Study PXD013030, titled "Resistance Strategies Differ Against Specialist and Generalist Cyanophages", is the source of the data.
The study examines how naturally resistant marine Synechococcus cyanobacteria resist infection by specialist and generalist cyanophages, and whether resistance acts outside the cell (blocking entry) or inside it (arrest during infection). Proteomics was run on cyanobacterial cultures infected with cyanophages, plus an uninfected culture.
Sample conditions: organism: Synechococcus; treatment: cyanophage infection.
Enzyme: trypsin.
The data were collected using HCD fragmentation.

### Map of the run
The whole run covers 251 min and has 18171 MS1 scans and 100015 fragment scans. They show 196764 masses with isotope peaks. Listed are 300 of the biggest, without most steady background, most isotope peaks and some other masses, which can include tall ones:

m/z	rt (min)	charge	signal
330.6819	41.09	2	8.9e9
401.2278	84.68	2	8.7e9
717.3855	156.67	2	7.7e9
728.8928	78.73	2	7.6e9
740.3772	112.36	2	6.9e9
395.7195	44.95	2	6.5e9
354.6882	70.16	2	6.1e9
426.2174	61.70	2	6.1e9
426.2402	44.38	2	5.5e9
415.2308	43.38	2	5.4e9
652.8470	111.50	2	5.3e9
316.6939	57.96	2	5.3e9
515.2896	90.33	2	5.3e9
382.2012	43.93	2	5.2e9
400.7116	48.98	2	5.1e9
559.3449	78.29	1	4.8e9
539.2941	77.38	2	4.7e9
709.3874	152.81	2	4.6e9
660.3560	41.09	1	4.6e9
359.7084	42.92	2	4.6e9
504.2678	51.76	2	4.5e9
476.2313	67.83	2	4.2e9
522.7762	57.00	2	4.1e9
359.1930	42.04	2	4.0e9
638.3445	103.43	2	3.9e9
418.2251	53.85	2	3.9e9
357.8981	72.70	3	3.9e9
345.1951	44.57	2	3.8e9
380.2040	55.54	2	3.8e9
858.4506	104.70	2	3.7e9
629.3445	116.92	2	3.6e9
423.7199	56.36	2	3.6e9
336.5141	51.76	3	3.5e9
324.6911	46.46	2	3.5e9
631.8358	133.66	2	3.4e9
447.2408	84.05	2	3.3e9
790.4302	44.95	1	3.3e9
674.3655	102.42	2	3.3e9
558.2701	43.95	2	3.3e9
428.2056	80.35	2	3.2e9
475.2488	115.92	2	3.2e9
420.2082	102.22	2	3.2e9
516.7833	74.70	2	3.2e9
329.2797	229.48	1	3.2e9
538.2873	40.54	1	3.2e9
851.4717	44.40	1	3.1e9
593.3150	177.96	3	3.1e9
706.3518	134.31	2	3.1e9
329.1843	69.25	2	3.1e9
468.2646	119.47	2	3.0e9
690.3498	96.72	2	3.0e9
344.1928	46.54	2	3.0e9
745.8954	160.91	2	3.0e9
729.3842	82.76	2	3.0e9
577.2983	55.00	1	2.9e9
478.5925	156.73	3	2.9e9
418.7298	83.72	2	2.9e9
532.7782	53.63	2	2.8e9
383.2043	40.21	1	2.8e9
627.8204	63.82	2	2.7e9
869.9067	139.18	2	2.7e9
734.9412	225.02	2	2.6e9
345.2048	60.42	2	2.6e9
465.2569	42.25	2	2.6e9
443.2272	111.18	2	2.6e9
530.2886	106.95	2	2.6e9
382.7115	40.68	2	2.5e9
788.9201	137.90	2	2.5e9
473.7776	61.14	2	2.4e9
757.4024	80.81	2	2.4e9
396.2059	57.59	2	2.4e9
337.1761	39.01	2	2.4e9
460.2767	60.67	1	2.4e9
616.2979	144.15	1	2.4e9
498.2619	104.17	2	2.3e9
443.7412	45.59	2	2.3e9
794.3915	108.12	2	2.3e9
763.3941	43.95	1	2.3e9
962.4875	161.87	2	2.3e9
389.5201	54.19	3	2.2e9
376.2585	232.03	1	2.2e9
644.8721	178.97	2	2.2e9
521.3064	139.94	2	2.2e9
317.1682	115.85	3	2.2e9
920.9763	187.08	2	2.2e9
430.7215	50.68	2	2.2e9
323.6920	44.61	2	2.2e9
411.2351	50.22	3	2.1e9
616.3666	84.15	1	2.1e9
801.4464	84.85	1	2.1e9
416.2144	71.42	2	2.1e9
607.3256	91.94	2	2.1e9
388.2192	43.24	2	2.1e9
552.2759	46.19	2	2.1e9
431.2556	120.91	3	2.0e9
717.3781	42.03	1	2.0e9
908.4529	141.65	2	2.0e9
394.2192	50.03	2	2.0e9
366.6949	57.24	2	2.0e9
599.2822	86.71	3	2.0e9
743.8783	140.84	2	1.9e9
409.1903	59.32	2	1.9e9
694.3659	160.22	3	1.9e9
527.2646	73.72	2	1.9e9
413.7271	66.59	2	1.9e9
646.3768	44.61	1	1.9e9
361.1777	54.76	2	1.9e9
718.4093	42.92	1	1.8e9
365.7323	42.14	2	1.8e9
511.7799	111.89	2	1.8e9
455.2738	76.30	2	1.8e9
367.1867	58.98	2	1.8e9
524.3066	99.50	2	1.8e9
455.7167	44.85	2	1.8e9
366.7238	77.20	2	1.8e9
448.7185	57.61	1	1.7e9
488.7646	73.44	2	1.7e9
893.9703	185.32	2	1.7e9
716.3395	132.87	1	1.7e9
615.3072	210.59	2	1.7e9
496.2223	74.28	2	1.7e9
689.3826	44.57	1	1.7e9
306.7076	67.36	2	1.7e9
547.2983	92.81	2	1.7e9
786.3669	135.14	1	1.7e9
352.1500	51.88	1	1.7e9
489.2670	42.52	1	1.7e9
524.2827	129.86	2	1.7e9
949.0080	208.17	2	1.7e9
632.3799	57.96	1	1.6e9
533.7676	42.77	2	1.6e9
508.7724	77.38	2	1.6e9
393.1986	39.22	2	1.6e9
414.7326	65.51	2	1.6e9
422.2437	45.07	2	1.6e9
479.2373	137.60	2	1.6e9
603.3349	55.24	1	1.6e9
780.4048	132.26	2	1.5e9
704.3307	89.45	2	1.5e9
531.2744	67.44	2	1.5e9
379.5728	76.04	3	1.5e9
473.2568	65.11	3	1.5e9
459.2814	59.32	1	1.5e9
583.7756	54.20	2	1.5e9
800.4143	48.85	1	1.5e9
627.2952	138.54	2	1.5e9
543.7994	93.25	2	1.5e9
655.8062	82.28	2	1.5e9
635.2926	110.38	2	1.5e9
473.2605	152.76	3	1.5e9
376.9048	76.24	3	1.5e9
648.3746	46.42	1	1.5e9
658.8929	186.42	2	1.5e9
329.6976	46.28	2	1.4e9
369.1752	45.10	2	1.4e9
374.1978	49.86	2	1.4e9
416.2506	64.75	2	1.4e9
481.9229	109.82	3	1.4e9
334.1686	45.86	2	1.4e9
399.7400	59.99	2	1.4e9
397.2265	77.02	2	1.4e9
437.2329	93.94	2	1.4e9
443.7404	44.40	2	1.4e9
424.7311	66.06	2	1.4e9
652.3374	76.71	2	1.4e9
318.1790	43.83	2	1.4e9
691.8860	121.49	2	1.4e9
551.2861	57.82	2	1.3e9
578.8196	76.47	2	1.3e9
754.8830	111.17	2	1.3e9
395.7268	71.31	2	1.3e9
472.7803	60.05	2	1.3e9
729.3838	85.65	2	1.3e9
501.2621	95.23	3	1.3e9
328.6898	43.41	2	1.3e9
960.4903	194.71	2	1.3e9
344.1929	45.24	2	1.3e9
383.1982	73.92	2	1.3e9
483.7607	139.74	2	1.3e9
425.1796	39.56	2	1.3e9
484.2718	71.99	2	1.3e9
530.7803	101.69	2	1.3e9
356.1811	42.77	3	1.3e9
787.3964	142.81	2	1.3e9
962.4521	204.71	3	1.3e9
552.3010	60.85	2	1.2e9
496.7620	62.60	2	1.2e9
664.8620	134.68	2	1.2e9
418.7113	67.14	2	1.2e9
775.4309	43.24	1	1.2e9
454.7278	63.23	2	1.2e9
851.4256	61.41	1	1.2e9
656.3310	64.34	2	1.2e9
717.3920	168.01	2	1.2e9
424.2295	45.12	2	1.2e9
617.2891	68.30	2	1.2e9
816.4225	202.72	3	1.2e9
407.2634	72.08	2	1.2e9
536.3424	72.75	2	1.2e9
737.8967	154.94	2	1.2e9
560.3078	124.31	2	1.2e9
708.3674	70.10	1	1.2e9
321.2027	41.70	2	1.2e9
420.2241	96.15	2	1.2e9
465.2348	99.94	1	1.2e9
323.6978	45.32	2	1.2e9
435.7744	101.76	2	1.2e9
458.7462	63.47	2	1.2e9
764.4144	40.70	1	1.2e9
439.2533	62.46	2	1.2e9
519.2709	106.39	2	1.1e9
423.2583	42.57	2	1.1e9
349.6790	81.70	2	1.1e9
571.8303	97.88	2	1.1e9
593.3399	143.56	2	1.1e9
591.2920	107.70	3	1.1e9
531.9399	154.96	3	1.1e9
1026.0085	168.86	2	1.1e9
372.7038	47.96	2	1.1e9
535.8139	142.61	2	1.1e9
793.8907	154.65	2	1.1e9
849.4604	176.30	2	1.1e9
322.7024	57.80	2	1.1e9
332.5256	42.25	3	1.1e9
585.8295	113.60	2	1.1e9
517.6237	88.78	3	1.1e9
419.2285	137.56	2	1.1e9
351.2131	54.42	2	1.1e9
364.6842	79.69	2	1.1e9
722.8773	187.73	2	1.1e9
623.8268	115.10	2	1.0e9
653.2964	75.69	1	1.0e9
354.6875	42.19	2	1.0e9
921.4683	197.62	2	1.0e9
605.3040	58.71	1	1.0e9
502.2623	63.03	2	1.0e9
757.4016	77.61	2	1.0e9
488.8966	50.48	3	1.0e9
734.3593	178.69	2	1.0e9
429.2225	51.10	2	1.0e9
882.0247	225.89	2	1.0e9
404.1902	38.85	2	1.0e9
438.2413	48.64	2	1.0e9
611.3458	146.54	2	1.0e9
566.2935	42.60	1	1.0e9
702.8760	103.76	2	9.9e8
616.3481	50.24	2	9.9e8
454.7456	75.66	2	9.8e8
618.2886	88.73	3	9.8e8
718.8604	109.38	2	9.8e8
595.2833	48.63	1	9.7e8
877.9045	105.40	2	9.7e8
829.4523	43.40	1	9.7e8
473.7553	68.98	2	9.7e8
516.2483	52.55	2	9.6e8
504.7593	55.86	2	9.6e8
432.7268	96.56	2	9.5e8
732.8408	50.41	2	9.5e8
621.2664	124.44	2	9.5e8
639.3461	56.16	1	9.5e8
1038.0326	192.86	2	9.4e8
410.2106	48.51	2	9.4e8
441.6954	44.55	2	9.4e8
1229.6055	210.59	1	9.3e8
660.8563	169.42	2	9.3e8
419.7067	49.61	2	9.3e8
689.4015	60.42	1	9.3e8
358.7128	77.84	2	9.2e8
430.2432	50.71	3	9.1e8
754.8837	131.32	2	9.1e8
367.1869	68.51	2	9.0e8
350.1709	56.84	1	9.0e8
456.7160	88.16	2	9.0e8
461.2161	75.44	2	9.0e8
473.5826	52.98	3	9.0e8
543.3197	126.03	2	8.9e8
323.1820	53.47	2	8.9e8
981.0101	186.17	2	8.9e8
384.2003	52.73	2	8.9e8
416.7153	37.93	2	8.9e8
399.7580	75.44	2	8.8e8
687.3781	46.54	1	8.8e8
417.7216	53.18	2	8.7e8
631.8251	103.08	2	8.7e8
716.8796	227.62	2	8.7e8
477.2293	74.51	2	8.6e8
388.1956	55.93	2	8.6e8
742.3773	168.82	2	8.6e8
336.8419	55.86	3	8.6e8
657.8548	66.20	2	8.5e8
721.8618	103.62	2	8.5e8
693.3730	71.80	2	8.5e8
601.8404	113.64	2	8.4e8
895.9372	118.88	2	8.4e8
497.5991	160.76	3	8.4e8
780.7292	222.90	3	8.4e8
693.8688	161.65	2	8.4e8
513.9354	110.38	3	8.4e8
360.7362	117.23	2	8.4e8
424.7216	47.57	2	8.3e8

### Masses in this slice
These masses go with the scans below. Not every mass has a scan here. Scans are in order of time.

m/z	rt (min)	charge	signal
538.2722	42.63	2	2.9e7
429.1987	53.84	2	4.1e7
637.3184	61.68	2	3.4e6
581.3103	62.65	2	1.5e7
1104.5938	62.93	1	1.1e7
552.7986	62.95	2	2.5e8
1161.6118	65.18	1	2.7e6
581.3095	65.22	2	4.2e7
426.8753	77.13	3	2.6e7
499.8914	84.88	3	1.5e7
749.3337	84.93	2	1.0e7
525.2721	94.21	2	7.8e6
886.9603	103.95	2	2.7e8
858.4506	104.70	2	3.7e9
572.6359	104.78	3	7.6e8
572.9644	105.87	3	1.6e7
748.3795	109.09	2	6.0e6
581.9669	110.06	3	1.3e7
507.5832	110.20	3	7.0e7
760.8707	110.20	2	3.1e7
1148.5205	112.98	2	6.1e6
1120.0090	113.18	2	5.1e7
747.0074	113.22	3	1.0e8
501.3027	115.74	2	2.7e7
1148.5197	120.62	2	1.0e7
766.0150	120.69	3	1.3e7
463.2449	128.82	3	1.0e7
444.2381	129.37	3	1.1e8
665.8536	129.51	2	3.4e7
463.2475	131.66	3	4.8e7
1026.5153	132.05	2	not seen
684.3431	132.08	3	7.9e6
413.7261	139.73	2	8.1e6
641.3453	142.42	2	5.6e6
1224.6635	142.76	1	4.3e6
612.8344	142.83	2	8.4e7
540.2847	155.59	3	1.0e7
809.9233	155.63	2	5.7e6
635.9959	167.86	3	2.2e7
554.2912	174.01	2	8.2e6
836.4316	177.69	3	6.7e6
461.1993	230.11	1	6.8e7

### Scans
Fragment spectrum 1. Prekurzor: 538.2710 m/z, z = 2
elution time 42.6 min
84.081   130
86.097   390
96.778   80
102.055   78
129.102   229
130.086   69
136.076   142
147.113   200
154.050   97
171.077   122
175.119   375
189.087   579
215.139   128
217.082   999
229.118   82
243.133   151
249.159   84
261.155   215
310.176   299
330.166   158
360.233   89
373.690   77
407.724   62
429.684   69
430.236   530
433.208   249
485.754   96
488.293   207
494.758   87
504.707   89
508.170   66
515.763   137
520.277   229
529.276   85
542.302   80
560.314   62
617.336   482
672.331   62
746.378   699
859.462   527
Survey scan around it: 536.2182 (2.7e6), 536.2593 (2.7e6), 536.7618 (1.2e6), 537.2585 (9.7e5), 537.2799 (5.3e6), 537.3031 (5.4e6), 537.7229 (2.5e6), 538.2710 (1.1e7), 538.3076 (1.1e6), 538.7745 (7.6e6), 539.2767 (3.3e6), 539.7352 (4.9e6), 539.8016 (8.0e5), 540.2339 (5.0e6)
Best hit: SELEEQK(cam)R
How sure: 75%
Competing matches: other 25%
Identified fragments: [(175.119, "y1"), (360.233, "y2"), (488.293, "y3"), (617.336, "y4"), (746.378, "y5"), (373.690, "y5 2+"), (859.462, "y6"), (430.236, "y6 2+"), (494.758, "y7 2+"), (217.082, "b2"), (330.166, "b3"), (485.754, "y7-H2O 2+"), (189.087, "a2"), (215.139, "internal EL-CO"), (243.133, "internal EL"), (86.097, "immonium L/I"), (102.055, "immonium E")]

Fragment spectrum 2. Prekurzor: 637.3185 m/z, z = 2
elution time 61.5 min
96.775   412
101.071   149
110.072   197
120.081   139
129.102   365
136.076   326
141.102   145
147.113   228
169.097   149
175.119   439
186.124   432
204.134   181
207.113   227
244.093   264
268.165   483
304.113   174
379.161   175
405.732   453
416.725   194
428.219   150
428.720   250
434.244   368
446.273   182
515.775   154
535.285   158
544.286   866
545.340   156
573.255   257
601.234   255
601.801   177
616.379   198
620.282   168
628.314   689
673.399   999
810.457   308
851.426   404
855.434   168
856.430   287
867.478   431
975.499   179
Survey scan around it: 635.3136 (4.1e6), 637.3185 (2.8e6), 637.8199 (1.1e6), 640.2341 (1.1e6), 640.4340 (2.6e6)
Best hit: ADGYGHGAVTVAR
How sure: 99%
Competing matches: none in contention
Identified fragments: [(175.119, "y1"), (446.273, "y4"), (545.340, "y5"), (616.379, "y6"), (673.399, "y7"), (810.457, "y8"), (405.732, "y8 2+"), (867.478, "y9"), (434.244, "y9 2+"), (515.775, "y10 2+"), (544.286, "y11 2+"), (601.801, "y12 2+"), (244.093, "b3"), (601.234, "b6"), (535.285, "y11-H2O 2+"), (628.314, "p-H2O 2+"), (110.072, "immonium H"), (136.076, "immonium Y")]

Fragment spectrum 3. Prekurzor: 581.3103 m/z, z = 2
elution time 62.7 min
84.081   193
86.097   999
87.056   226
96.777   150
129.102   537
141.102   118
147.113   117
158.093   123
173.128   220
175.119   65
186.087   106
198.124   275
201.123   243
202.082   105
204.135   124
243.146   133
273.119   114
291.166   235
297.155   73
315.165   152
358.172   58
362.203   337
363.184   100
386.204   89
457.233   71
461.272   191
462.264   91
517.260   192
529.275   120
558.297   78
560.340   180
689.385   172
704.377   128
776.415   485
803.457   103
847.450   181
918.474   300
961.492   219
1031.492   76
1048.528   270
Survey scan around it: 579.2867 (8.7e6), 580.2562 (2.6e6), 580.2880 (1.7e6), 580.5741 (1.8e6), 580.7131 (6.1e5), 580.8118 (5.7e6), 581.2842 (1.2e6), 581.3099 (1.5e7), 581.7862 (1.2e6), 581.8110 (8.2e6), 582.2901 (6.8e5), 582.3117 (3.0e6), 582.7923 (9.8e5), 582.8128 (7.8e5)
Best hit: no peptide assigned

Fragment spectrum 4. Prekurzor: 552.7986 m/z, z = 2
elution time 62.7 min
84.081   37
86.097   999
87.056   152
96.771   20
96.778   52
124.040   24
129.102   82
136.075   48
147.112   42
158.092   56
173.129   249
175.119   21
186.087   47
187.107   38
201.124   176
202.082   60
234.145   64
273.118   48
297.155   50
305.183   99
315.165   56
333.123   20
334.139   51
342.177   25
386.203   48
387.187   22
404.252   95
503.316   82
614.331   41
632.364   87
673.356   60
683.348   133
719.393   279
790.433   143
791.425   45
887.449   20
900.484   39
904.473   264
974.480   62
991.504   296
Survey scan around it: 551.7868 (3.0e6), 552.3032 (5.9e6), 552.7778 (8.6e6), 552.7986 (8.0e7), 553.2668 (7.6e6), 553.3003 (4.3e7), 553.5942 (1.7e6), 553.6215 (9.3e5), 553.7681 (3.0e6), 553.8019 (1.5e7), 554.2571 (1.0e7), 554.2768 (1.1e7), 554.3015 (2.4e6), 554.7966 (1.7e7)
Best hit: ISNASEVVASK
How sure: 99%
Competing matches: none in contention
Identified fragments: [(147.112, "y1"), (234.145, "y2"), (305.183, "y3"), (404.252, "y4"), (503.316, "y5"), (632.364, "y6"), (719.393, "y7"), (790.433, "y8"), (904.473, "y9"), (991.504, "y10"), (201.124, "b2"), (315.165, "b3"), (386.203, "b4"), (129.102, "y1-H2O"), (887.449, "y9-NH3"), (974.480, "y10-NH3"), (297.155, "b3-H2O"), (173.129, "a2"), (158.092, "internal NA-CO"), (186.087, "internal NA"), (202.082, "internal SN"), (273.118, "internal SNA"), (387.187, "internal ASEV"), (84.081, "immonium K-NH3"), (86.097, "immonium L/I"), (87.056, "immonium N")]

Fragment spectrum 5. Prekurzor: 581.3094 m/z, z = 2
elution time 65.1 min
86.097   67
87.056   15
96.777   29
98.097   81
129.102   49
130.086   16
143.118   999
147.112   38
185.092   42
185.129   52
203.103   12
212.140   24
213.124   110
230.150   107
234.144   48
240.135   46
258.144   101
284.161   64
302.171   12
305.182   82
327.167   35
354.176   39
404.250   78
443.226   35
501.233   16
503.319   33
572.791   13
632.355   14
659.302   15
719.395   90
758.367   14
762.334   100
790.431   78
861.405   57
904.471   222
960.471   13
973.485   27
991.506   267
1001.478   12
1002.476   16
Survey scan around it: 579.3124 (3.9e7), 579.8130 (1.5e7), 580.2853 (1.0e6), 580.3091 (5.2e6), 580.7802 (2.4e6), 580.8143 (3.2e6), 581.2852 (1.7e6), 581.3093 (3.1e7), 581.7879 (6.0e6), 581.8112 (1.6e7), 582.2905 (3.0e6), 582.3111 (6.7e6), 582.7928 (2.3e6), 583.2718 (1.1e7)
Relative to scan 4, this peptide measures about 57.02 Da heavier. Shared peaks include that scan's y3, y4, y5, y6, y7, y8, y9 and y10. Shifted by that mass: scan 4's b2 to 258.144, b4 to 443.226.
Best hit: (cam)-ISNASEVVASK
How sure: 85%
Competing matches: other 15%
Identified fragments: [(147.112, "y1"), (234.144, "y2"), (305.182, "y3"), (404.250, "y4"), (503.319, "y5"), (632.355, "y6"), (719.395, "y7"), (790.431, "y8"), (904.471, "y9"), (991.506, "y10"), (258.144, "b2"), (443.226, "b4"), (659.302, "b6"), (758.367, "b7"), (129.102, "y1-H2O"), (130.086, "y1-NH3"), (973.485, "y10-H2O"), (240.135, "b2-H2O"), (354.176, "b3-H2O"), (143.118, "a1"), (230.150, "a2"), (572.791, "p-NH3 2+"), (86.097, "immonium L/I"), (87.056, "immonium N")]

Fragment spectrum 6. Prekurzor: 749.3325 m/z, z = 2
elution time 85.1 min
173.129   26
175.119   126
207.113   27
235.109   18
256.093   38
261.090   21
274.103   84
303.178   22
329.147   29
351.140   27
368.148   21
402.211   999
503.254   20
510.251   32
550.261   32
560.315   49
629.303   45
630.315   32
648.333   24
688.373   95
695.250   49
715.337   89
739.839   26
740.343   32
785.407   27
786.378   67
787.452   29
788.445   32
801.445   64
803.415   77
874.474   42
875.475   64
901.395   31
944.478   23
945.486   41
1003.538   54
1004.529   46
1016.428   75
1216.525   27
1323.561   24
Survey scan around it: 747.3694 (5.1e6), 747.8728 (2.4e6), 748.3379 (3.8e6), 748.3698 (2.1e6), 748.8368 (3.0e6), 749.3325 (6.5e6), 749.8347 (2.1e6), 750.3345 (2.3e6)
Best hit: SFEDTDPRPYDR
How sure: 90%
Competing matches: none in contention
Identified fragments: [(175.119, "y1"), (550.261, "y4"), (803.415, "y6"), (402.211, "y6 2+"), (510.251, "y8 2+"), (235.109, "b2"), (695.250, "b6"), (785.407, "y6-H2O"), (207.113, "a2"), (629.303, "internal PRPYD")]

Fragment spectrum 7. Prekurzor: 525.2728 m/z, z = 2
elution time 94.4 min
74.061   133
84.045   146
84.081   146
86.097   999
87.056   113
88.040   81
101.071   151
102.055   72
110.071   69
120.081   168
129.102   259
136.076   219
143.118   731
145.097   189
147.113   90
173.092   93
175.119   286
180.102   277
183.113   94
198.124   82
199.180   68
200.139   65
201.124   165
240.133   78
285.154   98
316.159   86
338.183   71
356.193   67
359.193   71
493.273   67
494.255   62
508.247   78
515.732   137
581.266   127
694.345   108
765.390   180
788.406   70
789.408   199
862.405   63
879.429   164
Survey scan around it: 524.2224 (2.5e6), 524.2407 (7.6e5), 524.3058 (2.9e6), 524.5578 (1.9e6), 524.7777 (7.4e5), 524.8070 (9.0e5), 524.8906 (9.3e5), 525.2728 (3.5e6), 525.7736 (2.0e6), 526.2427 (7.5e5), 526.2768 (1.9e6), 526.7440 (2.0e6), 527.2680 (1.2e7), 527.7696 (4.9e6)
Best hit: (cam)-LNALNEYR
How sure: 90%
Competing matches: none in contention
Identified fragments: [(175.119, "y1"), (338.183, "y2"), (581.266, "y4"), (694.345, "y5"), (765.390, "y6"), (879.429, "y7"), (285.154, "b2"), (356.193, "b3"), (862.405, "y7-NH3"), (143.118, "a1"), (84.045, "immonium E-H2O"), (86.097, "immonium L/I"), (87.056, "immonium N"), (102.055, "immonium E"), (136.076, "immonium Y")]

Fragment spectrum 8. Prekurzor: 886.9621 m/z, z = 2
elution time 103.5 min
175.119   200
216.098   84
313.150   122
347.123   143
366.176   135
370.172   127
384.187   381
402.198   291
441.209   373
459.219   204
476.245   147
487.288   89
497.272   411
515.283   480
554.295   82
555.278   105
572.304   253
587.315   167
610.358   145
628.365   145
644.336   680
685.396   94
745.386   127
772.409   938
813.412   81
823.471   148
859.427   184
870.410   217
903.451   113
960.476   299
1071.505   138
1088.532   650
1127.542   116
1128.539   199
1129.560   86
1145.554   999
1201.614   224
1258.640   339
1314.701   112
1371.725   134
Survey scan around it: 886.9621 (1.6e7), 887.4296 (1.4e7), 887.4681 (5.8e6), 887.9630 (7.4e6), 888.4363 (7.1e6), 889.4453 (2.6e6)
Best hit: unknown

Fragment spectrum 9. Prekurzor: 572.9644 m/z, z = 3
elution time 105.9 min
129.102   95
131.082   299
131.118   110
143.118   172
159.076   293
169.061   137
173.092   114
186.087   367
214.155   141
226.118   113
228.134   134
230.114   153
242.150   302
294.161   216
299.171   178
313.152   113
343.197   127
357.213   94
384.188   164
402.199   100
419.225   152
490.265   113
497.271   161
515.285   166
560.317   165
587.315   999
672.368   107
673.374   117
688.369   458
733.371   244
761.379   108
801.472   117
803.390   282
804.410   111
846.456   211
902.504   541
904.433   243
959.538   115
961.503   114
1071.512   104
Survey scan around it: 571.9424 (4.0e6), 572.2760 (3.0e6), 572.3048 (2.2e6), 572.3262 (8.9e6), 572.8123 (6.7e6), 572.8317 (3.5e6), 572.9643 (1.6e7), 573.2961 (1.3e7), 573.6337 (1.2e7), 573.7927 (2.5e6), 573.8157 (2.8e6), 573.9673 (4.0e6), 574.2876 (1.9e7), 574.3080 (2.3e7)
Best hit: SAATALIGQTN(deam)TPASGGAK
How sure: 98%
Competing matches: none in contention
Identified fragments: [(419.225, "y5"), (490.265, "y6"), (587.315, "y7"), (294.161, "y7 2+"), (688.369, "y8"), (803.390, "y9"), (904.433, "y10"), (159.076, "b2"), (230.114, "b3"), (402.199, "b5"), (515.285, "b6"), (129.102, "y1-H2O"), (1071.512, "y12-H2O"), (313.152, "b4-H2O"), (384.188, "b5-H2O"), (497.271, "b6-H2O"), (131.082, "a2"), (173.092, "internal AT"), (186.087, "internal GQ"), (299.171, "internal IGQ"), (357.213, "internal ATAL")]

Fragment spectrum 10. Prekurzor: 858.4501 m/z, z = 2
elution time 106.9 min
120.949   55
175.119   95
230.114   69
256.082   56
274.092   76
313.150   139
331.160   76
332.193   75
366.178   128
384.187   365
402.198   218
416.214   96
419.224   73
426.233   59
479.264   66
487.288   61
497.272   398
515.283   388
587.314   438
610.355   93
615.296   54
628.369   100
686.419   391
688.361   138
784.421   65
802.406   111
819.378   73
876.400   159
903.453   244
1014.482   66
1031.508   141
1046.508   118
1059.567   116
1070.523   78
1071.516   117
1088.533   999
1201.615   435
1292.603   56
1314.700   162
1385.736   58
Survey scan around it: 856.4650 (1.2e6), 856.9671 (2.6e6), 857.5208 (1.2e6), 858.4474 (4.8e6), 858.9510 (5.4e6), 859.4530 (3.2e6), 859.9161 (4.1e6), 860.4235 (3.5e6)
Relative to scan 9, this peptide measures about 0.99 Da lighter. Shared peaks include scan 9's b3, b5, b6, y5, y7 and y8. Shifted by that mass: scan 9's y9 to 802.406, y10 to 903.453.
Best hit: SAATALIGQTNTPASGGAK
How sure: 99%
Competing matches: none in contention
Identified fragments: [(332.193, "y4"), (419.224, "y5"), (587.314, "y7"), (688.361, "y8"), (802.406, "y9"), (903.453, "y10"), (1031.508, "y11"), (1088.533, "y12"), (1201.615, "y13"), (1314.700, "y14"), (1385.736, "y15"), (230.114, "b3"), (331.160, "b4"), (402.198, "b5"), (515.283, "b6"), (628.369, "b7"), (1014.482, "y11-NH3"), (1070.523, "y12-H2O"), (1071.516, "y12-NH3"), (313.150, "b4-H2O"), (384.187, "b5-H2O"), (497.272, "b6-H2O"), (610.355, "b7-H2O"), (487.288, "a6")]

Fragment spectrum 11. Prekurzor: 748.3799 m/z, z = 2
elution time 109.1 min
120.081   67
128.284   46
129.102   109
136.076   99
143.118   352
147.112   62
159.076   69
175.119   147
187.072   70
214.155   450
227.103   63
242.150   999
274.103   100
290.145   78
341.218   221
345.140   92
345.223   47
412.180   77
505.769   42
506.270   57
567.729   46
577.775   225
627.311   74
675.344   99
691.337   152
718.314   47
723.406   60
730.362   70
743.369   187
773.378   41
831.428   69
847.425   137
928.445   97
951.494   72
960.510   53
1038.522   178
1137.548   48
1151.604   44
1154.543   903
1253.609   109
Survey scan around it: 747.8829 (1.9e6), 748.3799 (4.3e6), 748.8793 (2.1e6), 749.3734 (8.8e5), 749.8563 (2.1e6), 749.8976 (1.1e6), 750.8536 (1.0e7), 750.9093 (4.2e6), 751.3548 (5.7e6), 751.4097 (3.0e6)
Best hit: SADALSSQANIAGYK
How sure: 85%
Competing matches: other 15%
Identified fragments: [(147.112, "y1"), (951.494, "y9"), (1038.522, "y10"), (1151.604, "y11"), (159.076, "b2"), (274.103, "b3"), (345.140, "b4"), (129.102, "y1-H2O"), (847.425, "y8-NH3"), (136.076, "immonium Y")]

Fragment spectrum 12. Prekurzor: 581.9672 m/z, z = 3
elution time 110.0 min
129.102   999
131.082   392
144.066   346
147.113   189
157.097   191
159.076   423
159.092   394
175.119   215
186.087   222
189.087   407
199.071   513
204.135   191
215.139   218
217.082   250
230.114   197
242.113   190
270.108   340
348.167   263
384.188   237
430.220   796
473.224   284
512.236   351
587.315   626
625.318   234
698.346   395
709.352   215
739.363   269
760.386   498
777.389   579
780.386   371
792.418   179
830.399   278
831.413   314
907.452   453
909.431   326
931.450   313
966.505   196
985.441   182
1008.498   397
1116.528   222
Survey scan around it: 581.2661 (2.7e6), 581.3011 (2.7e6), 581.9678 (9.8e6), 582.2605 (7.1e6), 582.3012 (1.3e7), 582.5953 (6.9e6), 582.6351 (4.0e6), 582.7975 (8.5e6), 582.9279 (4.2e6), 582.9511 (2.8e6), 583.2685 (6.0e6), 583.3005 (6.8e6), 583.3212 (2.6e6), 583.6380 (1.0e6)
Best hit: SAATALIGQTNT(fo)PASGGAK
How sure: 35%
Competing matches: other 65%
Identified fragments: [(147.113, "y1"), (587.315, "y7"), (830.399, "y9"), (931.450, "y10"), (1116.528, "y12"), (159.076, "b2"), (230.114, "b3"), (129.102, "y1-H2O"), (698.346, "y8-H2O"), (384.188, "b5-H2O"), (131.082, "a2"), (186.087, "internal GGA")]

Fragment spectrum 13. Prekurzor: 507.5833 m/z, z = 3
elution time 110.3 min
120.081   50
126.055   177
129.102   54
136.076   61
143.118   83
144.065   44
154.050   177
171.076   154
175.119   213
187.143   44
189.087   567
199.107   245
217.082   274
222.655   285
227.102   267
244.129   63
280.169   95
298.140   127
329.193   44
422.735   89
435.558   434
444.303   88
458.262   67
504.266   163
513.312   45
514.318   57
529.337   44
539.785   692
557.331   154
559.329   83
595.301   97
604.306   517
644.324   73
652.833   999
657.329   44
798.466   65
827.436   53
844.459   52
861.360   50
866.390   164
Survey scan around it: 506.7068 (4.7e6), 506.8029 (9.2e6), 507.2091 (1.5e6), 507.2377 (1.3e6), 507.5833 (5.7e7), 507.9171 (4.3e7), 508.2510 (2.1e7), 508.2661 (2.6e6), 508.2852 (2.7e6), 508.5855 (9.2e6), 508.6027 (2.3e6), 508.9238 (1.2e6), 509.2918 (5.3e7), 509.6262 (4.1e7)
Best hit: SEPEAYGIDDLRR
How sure: 99%
Competing matches: none in contention
Identified fragments: [(175.119, "y1"), (444.303, "y3"), (222.655, "y3 2+"), (559.329, "y4"), (280.169, "y4 2+"), (844.459, "y7"), (422.735, "y7 2+"), (504.266, "y8 2+"), (539.785, "y9 2+"), (604.306, "y10 2+"), (652.833, "y11 2+"), (435.558, "y11 3+"), (217.082, "b2"), (657.329, "y5-NH3"), (827.436, "y7-NH3"), (595.301, "y10-H2O 2+"), (644.324, "y11-NH3 2+"), (189.087, "a2"), (199.107, "internal EP-CO"), (227.102, "internal EP"), (298.140, "internal PEA"), (136.076, "immonium Y")]

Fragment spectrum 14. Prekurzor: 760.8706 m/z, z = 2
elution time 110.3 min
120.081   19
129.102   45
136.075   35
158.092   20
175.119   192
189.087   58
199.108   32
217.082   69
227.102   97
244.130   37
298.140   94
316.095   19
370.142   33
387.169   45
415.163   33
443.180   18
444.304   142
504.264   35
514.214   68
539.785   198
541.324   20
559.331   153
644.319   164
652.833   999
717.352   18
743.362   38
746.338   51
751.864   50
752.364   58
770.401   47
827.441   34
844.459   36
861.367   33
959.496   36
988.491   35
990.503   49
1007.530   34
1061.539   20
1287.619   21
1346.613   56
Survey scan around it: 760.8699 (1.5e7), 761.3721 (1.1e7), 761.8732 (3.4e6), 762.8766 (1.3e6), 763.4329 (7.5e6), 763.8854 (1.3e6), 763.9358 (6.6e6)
The same neutral mass as scan 13, at another charge and at about the same time. The peaks in common include scan 13's b2, y1, y3, y4, y7, y8 2+, y9 2+ and y11 2+.
Best hit: SEPEAYGIDDLRR
How sure: 99%
Competing matches: none in contention
Identified fragments: [(175.119, "y1"), (444.304, "y3"), (559.331, "y4"), (844.459, "y7"), (1007.530, "y8"), (504.264, "y8 2+"), (539.785, "y9 2+"), (652.833, "y11 2+"), (717.352, "y12 2+"), (217.082, "b2"), (443.180, "b4"), (514.214, "b5"), (1346.613, "b12"), (158.092, "y1-NH3"), (541.324, "y4-H2O"), (827.441, "y7-NH3"), (990.503, "y8-NH3"), (1061.539, "y9-NH3"), (644.319, "y11-NH3 2+"), (189.087, "a2"), (751.864, "p-H2O 2+"), (752.364, "p-NH3 2+"), (199.108, "internal EP-CO"), (227.102, "internal EP"), (298.140, "internal PEA"), (136.075, "immonium Y")]

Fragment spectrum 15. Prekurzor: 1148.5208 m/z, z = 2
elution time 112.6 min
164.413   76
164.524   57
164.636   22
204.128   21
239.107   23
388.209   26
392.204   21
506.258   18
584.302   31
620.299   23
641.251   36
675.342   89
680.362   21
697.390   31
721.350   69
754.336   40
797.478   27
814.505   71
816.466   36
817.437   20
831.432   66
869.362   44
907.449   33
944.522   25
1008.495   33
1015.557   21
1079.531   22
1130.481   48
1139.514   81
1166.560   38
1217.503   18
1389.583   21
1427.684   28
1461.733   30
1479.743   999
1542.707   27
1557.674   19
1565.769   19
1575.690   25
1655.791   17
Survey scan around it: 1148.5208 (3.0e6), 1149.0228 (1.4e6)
Best hit: not identified

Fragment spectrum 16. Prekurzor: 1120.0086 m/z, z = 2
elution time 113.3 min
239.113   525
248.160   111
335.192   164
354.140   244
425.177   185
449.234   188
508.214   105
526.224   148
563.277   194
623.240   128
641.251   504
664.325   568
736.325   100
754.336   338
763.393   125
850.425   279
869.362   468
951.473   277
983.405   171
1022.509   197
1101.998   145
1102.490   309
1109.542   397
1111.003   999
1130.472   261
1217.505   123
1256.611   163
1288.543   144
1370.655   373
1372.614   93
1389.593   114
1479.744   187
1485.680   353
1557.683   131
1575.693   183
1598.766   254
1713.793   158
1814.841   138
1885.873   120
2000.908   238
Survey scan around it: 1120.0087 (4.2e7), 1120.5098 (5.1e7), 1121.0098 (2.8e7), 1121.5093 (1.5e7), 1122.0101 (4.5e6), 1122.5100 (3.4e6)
Best hit: HTDATDIDNFSATSVTNNSTK
How sure: 99%
Competing matches: none in contention
Identified fragments: [(248.160, "y2"), (335.192, "y3"), (449.234, "y4"), (563.277, "y5"), (664.325, "y6"), (763.393, "y7"), (850.425, "y8"), (951.473, "y9"), (1022.509, "y10"), (1109.542, "y11"), (1256.611, "y12"), (1370.655, "y13"), (1485.680, "y14"), (1598.766, "y15"), (1713.793, "y16"), (1814.841, "y17"), (1885.873, "y18"), (2000.908, "y19"), (239.113, "b2"), (354.140, "b3"), (425.177, "b4"), (526.224, "b5"), (641.251, "b6"), (754.336, "b7"), (869.362, "b8"), (983.405, "b9"), (1130.472, "b10"), (1217.505, "b11"), (1288.543, "b12"), (1389.593, "b13"), (1575.693, "b15"), (508.214, "b5-H2O"), (623.240, "b6-H2O"), (736.325, "b7-H2O"), (1557.683, "b15-H2O"), (1111.003, "p-H2O 2+")]

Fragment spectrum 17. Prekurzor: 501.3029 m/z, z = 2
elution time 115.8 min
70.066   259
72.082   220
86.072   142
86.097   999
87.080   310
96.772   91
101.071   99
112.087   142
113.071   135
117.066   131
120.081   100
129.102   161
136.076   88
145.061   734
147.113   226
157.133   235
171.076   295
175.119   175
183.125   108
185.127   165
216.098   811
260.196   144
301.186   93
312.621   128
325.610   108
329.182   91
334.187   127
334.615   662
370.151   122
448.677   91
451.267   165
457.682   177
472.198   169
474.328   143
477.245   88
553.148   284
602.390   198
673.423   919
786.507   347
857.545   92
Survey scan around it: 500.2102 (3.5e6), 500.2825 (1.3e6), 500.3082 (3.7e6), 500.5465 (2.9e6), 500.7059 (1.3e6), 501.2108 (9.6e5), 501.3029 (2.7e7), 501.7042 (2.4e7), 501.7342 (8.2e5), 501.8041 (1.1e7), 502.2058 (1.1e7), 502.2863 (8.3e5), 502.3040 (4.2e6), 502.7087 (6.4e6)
Best hit: SGALAQTLLK
How sure: 99%
Competing matches: none in contention
Identified fragments: [(147.113, "y1"), (260.196, "y2"), (474.328, "y4"), (602.390, "y5"), (673.423, "y6"), (786.507, "y7"), (857.545, "y8"), (145.061, "b2"), (216.098, "b3"), (329.182, "b4"), (129.102, "y1-H2O"), (117.066, "a2"), (301.186, "a4"), (157.133, "internal AL-CO"), (185.127, "internal AL"), (86.097, "immonium L/I"), (101.071, "immonium Q")]

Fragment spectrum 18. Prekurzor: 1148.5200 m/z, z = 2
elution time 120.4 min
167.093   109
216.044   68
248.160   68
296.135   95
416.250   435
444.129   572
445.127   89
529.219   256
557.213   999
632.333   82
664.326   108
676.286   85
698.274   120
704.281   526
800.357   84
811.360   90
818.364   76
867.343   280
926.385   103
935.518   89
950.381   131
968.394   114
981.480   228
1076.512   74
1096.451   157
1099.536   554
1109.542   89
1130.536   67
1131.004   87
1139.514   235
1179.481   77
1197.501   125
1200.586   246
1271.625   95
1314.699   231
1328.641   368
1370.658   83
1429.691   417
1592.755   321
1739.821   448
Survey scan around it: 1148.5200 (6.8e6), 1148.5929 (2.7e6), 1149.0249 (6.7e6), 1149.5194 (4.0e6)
Best hit: H(cam)TDATDIDNFSATSVTNNSTK
How sure: 20%
Competing matches: (cam)-HTDATDIDNFSATSVTNNSTK 15%; other 65%
Identified fragments (first sequence): [(248.160, "y2"), (664.326, "y6"), (1109.542, "y11"), (1370.658, "y13"), (296.135, "b2"), (698.274, "b6"), (811.360, "b7"), (926.385, "b8"), (167.093, "a1"), (1139.514, "p-H2O 2+")]

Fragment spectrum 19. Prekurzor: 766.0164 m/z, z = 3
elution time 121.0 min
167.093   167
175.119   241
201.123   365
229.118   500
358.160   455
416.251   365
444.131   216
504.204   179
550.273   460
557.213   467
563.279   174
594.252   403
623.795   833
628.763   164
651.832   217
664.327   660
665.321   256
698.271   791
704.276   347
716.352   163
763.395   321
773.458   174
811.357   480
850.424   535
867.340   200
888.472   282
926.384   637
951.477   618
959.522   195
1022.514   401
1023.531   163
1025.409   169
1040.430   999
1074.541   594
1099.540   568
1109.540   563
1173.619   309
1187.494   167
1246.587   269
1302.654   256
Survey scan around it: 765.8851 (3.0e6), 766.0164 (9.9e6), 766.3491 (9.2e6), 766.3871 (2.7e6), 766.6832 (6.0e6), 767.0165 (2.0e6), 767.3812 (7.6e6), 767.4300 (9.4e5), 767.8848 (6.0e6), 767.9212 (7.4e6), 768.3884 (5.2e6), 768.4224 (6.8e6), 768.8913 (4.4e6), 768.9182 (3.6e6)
Best hit: H(cam)TDATDIDNFSATSVTNNSTK
How sure: 35%
Competing matches: HTDATD(cam)IDNFSATSVTNNSTK 10%; HTD(cam)ATDIDNFSATSVTNNSTK 10%; (cam)-HTDATDIDNFSATSVTNNSTK 5%; other 40%
Identified fragments (first sequence): [(563.279, "y5"), (664.327, "y6"), (763.395, "y7"), (850.424, "y8"), (951.477, "y9"), (1022.514, "y10"), (1109.540, "y11"), (698.271, "b6"), (811.357, "b7"), (926.384, "b8"), (1040.430, "b9"), (1187.494, "b10"), (594.252, "b10 2+"), (628.763, "b11-H2O 2+"), (167.093, "a1"), (201.123, "internal VT"), (229.118, "internal DI")]

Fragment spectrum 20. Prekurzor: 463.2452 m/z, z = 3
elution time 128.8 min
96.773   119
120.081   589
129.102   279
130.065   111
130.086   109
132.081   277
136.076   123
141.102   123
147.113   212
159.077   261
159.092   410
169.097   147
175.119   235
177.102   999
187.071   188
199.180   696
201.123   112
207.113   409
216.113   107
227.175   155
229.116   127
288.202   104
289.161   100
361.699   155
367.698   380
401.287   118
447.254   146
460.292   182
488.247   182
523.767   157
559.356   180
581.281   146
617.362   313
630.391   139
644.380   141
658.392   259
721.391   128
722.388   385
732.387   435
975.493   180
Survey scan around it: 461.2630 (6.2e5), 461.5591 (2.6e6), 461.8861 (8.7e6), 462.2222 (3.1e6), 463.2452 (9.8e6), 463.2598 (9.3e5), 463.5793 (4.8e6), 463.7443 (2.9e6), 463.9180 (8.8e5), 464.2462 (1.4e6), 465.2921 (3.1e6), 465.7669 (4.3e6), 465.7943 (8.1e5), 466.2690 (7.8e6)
Best hit: LLDAGWDGLK(cam)DK
How sure: 45%
Competing matches: LLDAGWDGLKD(cam)K 25%; other 30%
Identified fragments (first sequence): [(147.113, "y1"), (447.254, "y3"), (617.362, "y5"), (732.387, "y6"), (975.493, "y8"), (488.247, "y8 2+"), (523.767, "y9 2+"), (581.281, "y10 2+"), (227.175, "b2"), (129.102, "y1-H2O"), (130.086, "y1-NH3"), (199.180, "a2"), (159.092, "immonium W")]

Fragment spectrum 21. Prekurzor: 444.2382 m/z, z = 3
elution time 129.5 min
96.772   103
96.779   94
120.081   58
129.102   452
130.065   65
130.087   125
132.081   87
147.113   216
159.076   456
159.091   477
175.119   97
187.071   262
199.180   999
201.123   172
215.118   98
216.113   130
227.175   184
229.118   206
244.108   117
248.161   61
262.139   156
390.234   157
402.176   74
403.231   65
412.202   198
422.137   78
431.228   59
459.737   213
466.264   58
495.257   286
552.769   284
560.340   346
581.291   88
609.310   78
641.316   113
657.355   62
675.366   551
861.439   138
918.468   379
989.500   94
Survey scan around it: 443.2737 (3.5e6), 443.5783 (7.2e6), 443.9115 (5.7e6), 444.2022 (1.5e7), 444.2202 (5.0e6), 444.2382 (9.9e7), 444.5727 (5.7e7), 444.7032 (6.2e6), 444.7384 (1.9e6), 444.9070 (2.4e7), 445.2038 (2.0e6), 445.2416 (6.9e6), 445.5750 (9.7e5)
Best hit: LLDAGWDGLKDK
How sure: 99%
Competing matches: none in contention
Identified fragments: [(147.113, "y1"), (262.139, "y2"), (390.234, "y3"), (560.340, "y5"), (675.366, "y6"), (861.439, "y7"), (431.228, "y7 2+"), (918.468, "y8"), (459.737, "y8 2+"), (989.500, "y9"), (495.257, "y9 2+"), (552.769, "y10 2+"), (609.310, "y11 2+"), (227.175, "b2"), (129.102, "y1-H2O"), (130.087, "y1-NH3"), (657.355, "y6-H2O"), (199.180, "a2"), (159.076, "internal DA-CO"), (187.071, "internal DA"), (201.123, "internal LD-CO"), (216.113, "internal GW-CO"), (229.118, "internal LD"), (244.108, "internal GW"), (159.091, "immonium W")]

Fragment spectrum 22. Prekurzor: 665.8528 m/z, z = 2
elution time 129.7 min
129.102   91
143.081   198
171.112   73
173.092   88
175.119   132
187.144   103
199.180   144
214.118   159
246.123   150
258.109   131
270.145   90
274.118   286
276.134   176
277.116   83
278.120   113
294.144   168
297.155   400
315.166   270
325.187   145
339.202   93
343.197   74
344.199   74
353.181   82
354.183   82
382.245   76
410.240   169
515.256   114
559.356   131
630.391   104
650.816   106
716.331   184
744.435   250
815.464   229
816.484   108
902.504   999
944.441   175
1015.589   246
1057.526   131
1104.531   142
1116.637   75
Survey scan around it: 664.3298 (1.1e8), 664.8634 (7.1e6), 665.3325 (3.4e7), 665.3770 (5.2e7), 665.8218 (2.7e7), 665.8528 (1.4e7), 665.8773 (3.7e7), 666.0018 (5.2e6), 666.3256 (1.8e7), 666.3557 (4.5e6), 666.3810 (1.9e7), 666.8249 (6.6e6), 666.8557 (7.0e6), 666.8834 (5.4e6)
Best hit: LLDAGWDGLKDK
How sure: 60%
Competing matches: other 40%
Identified fragments: [(1104.531, "y10"), (129.102, "y1-H2O"), (199.180, "a2")]
Probably co-isolated: AAATISANASAIIR (2+), giving b2 143.081, y1 175.119, b3 214.118, b4 315.166, y5 559.356, y6 630.391, y7 744.435, y9 902.504, y10 1015.589, y11 1116.637

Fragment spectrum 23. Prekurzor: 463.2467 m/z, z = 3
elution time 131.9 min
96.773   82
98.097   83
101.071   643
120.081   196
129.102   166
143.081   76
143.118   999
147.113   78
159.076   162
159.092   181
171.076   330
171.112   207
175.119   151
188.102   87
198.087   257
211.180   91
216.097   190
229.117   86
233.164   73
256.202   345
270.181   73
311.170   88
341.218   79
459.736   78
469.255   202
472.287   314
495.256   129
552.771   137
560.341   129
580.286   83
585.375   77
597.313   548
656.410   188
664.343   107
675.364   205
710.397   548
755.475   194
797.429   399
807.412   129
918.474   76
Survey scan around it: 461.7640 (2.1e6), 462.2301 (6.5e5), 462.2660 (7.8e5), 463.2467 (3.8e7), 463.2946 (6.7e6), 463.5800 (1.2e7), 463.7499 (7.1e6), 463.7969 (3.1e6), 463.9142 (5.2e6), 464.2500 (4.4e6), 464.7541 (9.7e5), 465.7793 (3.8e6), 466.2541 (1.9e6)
Compared with scan 21, this peptide measures about 57.03 Da heavier. The peaks in common include scan 21's y1, y5, y6, y8, y8 2+, y9 2+ and y10 2+.
Best hit: (cam)-LLDAGWDGLKDK
How sure: 85%
Competing matches: other 15%
Identified fragments: [(147.113, "y1"), (560.341, "y5"), (675.364, "y6"), (918.474, "y8"), (459.736, "y8 2+"), (495.256, "y9 2+"), (552.771, "y10 2+"), (171.112, "b1"), (129.102, "y1-H2O"), (143.118, "a1"), (256.202, "a2"), (159.092, "immonium W")]

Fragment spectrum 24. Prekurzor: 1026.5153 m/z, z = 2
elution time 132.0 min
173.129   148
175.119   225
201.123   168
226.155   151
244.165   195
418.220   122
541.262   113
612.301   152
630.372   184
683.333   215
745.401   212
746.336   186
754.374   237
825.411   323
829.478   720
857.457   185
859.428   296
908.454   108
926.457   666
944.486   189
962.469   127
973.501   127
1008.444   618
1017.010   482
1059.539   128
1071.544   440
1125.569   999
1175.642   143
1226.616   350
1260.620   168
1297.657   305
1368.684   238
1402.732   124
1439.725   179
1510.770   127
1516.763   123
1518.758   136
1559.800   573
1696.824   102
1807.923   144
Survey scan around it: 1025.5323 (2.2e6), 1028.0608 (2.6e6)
Best hit: KPEGEAAAATPPADDLVWGR selected as M+1
How sure: 99%
Competing matches: none in contention
Identified fragments: [(175.119, "y1"), (418.220, "y3"), (630.372, "y5"), (745.401, "y6"), (1125.569, "y10"), (1226.616, "y11"), (1297.657, "y12"), (1368.684, "y13"), (1439.725, "y14"), (1510.770, "y15"), (1696.824, "y17"), (226.155, "b2"), (541.262, "b5"), (612.301, "b6"), (683.333, "b7"), (754.374, "b8"), (825.411, "b9"), (926.457, "b10"), (908.454, "b10-H2O"), (1017.010, "p-H2O 2+")]

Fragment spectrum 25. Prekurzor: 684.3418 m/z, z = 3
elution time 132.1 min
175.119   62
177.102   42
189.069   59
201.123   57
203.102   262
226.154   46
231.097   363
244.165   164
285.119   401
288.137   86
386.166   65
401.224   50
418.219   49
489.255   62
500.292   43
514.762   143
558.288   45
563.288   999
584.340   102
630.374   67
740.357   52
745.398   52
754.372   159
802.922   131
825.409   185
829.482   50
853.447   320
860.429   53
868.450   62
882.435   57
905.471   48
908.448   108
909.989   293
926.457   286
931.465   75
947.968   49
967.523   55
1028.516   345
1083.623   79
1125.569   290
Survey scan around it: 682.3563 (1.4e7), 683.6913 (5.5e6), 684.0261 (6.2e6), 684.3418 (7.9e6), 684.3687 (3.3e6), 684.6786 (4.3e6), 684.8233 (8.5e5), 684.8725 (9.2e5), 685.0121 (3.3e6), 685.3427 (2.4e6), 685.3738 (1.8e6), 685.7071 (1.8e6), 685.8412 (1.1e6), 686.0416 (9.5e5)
Best hit: KPEGEAAAATPPADDLVWGR
How sure: 99%
Competing matches: none in contention
Identified fragments: [(175.119, "y1"), (418.219, "y3"), (630.374, "y5"), (745.398, "y6"), (860.429, "y7"), (931.465, "y8"), (1028.516, "y9"), (514.762, "y9 2+"), (1125.569, "y10"), (563.288, "y10 2+"), (226.154, "b2"), (754.372, "b8"), (825.409, "b9"), (926.457, "b10"), (908.448, "b10-H2O")]

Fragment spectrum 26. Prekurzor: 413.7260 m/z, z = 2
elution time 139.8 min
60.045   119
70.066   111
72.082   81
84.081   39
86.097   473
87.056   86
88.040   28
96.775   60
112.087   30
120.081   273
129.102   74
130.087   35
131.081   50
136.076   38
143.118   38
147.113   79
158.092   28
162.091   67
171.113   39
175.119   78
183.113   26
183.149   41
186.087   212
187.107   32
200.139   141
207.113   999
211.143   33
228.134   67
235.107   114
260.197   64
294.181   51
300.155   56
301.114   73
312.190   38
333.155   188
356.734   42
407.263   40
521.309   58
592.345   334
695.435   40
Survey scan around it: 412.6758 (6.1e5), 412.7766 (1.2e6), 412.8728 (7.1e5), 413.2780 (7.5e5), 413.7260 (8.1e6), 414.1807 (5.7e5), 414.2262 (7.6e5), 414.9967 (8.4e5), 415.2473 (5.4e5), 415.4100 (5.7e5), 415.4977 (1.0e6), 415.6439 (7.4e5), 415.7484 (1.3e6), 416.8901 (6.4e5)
Best hit: SAFNLFK
How sure: 35%
Competing matches: SFANLFK 35%; AFSNLFK 25%
Identified fragments (first sequence): [(147.113, "y1"), (294.181, "y2"), (407.263, "y3"), (521.309, "y4"), (129.102, "y1-H2O"), (130.087, "y1-NH3"), (60.045, "a1"), (131.081, "a2"), (333.155, "internal AFN"), (84.081, "immonium K-NH3"), (86.097, "immonium L/I"), (87.056, "immonium N"), (120.081, "immonium F")]

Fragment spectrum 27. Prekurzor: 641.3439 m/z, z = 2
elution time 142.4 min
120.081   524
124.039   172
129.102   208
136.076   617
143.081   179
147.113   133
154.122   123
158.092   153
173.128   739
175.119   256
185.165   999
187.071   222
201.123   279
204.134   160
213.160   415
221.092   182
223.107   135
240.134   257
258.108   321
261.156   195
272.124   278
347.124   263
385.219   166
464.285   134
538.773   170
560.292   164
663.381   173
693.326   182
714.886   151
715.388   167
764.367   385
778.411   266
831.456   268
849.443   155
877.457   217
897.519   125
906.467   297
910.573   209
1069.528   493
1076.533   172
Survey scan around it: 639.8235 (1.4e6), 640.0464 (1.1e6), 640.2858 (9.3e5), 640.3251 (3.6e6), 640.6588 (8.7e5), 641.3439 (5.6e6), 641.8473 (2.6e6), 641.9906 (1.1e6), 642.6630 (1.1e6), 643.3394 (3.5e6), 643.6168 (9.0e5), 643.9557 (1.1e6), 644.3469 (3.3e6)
Best hit: no peptide assigned

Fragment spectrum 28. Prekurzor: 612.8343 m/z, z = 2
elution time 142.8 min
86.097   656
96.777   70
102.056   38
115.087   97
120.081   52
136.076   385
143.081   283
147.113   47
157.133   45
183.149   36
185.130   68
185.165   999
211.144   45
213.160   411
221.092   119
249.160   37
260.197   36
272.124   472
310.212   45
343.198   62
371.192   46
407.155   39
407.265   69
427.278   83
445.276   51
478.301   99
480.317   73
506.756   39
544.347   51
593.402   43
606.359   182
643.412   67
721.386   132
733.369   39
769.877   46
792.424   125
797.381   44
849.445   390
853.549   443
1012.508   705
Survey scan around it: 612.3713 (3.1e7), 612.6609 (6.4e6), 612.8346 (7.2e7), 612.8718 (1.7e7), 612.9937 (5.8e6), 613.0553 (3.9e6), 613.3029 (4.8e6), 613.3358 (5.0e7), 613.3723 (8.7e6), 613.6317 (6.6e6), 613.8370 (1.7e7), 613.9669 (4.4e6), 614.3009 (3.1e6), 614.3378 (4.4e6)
Best hit: VIYGADGAAFLK
How sure: 99%
Competing matches: none in contention
Identified fragments: [(147.113, "y1"), (260.197, "y2"), (407.265, "y3"), (478.301, "y4"), (606.359, "y6"), (721.386, "y7"), (792.424, "y8"), (849.445, "y9"), (1012.508, "y10"), (506.756, "y10 2+"), (213.160, "b2"), (185.165, "a2"), (221.092, "internal YG"), (407.155, "internal YGAD"), (86.097, "immonium L/I"), (120.081, "immonium F"), (136.076, "immonium Y")]
Probably co-isolated: AAEVPIVVAINK (2+), giving b2 143.081, b3 272.124, b4 371.192, y4 445.276, y5 544.347, y6 643.412, y8 853.549

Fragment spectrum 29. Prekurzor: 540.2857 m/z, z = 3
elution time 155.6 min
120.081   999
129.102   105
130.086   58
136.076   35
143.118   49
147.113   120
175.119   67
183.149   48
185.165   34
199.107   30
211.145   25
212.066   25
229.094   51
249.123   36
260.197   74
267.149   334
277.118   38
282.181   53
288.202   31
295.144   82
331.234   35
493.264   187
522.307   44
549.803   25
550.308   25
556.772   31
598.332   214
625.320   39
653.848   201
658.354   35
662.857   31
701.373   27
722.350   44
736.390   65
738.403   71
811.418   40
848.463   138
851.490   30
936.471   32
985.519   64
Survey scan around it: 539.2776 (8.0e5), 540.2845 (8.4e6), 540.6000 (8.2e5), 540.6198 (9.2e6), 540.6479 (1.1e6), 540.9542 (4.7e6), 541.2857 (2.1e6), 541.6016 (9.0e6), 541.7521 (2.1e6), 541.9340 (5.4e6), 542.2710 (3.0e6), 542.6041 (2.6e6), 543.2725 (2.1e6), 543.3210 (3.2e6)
Best hit: FFEPLHGNFQAALK
How sure: 99%
Competing matches: none in contention
Identified fragments: [(147.113, "y1"), (260.197, "y2"), (331.234, "y3"), (848.463, "y8"), (985.519, "y9"), (493.264, "y9 2+"), (549.803, "y10 2+"), (598.332, "y11 2+"), (662.857, "y12 2+"), (736.390, "y13 2+"), (295.144, "b2"), (129.102, "y1-H2O"), (130.086, "y1-NH3"), (653.848, "y12-H2O 2+"), (267.149, "a2"), (183.149, "internal PL-CO"), (211.145, "internal PL"), (249.123, "internal FE-CO"), (277.118, "internal FE"), (120.081, "immonium F"), (550.308, "y10 2+ 13C")]

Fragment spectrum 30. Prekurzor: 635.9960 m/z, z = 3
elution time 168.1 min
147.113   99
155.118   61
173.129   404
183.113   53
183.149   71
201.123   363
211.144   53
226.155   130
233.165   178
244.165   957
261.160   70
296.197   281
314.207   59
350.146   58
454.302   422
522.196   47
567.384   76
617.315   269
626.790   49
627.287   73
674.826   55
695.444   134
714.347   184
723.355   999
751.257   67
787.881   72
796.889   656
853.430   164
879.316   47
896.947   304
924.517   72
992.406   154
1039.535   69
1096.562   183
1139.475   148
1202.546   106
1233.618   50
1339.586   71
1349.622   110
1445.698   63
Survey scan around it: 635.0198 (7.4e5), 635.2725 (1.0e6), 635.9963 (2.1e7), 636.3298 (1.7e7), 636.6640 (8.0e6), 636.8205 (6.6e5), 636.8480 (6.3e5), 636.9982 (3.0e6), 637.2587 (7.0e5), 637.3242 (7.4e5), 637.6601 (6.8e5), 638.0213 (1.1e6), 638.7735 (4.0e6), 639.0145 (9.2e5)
Best hit: LSIFPDHGDGGDGALPLPK
How sure: 99%
Competing matches: none in contention
Identified fragments: [(147.113, "y1"), (244.165, "y2"), (454.302, "y4"), (567.384, "y5"), (695.444, "y7"), (924.517, "y10"), (1039.535, "y11"), (1096.562, "y12"), (1233.618, "y13"), (617.315, "y13 2+"), (674.826, "y14 2+"), (1445.698, "y15"), (723.355, "y15 2+"), (796.889, "y16 2+"), (853.430, "y17 2+"), (896.947, "y18 2+"), (201.123, "b2"), (314.207, "b3"), (1339.586, "b14"), (226.155, "y2-H2O"), (714.347, "y15-H2O 2+"), (787.881, "y16-H2O 2+"), (183.113, "b2-H2O"), (296.197, "b3-H2O"), (173.129, "a2"), (183.149, "internal LP-CO"), (211.144, "internal LP"), (233.165, "internal IF-CO"), (261.160, "internal IF"), (350.146, "internal PDH"), (522.196, "internal PDHGD")]

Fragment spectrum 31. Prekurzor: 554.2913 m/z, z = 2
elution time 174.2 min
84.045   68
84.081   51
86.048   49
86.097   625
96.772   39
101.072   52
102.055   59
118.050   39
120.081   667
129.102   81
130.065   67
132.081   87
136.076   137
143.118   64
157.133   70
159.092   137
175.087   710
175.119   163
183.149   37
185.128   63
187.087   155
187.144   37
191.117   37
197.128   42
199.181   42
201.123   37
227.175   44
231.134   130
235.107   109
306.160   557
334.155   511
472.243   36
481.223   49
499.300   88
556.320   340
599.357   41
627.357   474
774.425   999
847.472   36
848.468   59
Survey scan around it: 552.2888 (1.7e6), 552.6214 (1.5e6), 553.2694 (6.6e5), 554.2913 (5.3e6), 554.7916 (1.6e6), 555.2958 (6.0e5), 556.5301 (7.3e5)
Best hit: FWFAGPNLR
How sure: 99%
Competing matches: none in contention
Identified fragments: [(175.119, "y1"), (499.300, "y4"), (556.320, "y5"), (627.357, "y6"), (774.425, "y7"), (334.155, "b2"), (481.223, "b3"), (472.243, "y8-NH3 2+"), (306.160, "a2"), (86.097, "immonium L/I"), (120.081, "immonium F"), (159.092, "immonium W")]

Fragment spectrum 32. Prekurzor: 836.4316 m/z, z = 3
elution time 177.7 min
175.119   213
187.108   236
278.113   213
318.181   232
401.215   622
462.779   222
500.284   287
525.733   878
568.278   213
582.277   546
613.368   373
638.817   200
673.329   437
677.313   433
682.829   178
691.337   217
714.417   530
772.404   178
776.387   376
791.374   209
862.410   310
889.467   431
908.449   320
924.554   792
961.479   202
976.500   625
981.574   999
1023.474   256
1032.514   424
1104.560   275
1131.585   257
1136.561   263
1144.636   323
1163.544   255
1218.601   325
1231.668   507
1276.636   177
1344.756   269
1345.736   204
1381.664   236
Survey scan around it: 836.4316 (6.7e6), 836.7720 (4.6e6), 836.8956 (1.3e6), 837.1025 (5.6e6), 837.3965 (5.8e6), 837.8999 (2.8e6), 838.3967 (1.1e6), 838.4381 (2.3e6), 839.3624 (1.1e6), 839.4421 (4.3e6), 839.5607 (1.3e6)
Best hit: (cam)-APVGSSNHNEILSYGPLTLVPER
How sure: 60%
Competing matches: APVGSSNH(cam)NEILSYGPLTLVPER 5%; other 35%
Identified fragments (first sequence): [(175.119, "y1"), (401.215, "y3"), (500.284, "y4"), (613.368, "y5"), (714.417, "y6"), (924.554, "y8"), (462.779, "y8 2+"), (981.574, "y9"), (1144.636, "y10"), (1231.668, "y11"), (1344.756, "y12"), (525.733, "b10 2+"), (1163.544, "b11"), (582.277, "b11 2+"), (1276.636, "b12"), (638.817, "b12 2+"), (673.329, "b13-H2O 2+")]

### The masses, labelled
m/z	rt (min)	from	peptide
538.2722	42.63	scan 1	SELEEQK(cam)R (uncertain)
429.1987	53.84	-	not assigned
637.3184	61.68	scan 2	ADGYGHGAVTVAR
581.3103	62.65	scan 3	not assigned
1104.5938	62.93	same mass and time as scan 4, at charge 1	ISNASEVVASK
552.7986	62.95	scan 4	ISNASEVVASK
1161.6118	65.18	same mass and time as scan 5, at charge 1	(cam)-ISNASEVVASK
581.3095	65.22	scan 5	(cam)-ISNASEVVASK
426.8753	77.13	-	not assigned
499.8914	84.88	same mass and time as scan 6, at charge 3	SFEDTDPRPYDR
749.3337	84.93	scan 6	SFEDTDPRPYDR
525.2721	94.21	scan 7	(cam)-LNALNEYR
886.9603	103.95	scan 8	not assigned
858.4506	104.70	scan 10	SAATALIGQTNTPASGGAK
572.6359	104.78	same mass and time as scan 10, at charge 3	SAATALIGQTNTPASGGAK
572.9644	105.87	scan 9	SAATALIGQTN(deam)TPASGGAK
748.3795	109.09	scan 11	SADALSSQANIAGYK
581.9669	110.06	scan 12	SAATALIGQTNT(fo)PASGGAK (only a guess)
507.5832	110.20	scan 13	SEPEAYGIDDLRR
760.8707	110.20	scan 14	SEPEAYGIDDLRR
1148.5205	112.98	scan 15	not assigned
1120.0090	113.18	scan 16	HTDATDIDNFSATSVTNNSTK
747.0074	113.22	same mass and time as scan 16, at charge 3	HTDATDIDNFSATSVTNNSTK
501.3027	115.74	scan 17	SGALAQTLLK
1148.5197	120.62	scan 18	H(cam)TDATDIDNFSATSVTNNSTK (only a guess)
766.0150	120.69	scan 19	H(cam)TDATDIDNFSATSVTNNSTK (only a guess)
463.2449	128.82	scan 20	LLDAGWDGLK(cam)DK (only a guess)
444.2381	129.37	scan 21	LLDAGWDGLKDK
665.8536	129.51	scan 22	LLDAGWDGLKDK (uncertain)
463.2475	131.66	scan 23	(cam)-LLDAGWDGLKDK
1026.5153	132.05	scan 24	KPEGEAAAATPPADDLVWGR selected as M+1
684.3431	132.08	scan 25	KPEGEAAAATPPADDLVWGR
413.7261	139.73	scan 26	SAFNLFK (only a guess)
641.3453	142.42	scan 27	not assigned
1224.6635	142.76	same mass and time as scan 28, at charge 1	VIYGADGAAFLK
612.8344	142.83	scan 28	VIYGADGAAFLK
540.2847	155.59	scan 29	FFEPLHGNFQAALK
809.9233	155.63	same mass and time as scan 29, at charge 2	FFEPLHGNFQAALK
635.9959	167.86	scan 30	LSIFPDHGDGGDGALPLPK
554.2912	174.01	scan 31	FWFAGPNLR
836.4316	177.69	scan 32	(cam)-APVGSSNHNEILSYGPLTLVPER (uncertain)
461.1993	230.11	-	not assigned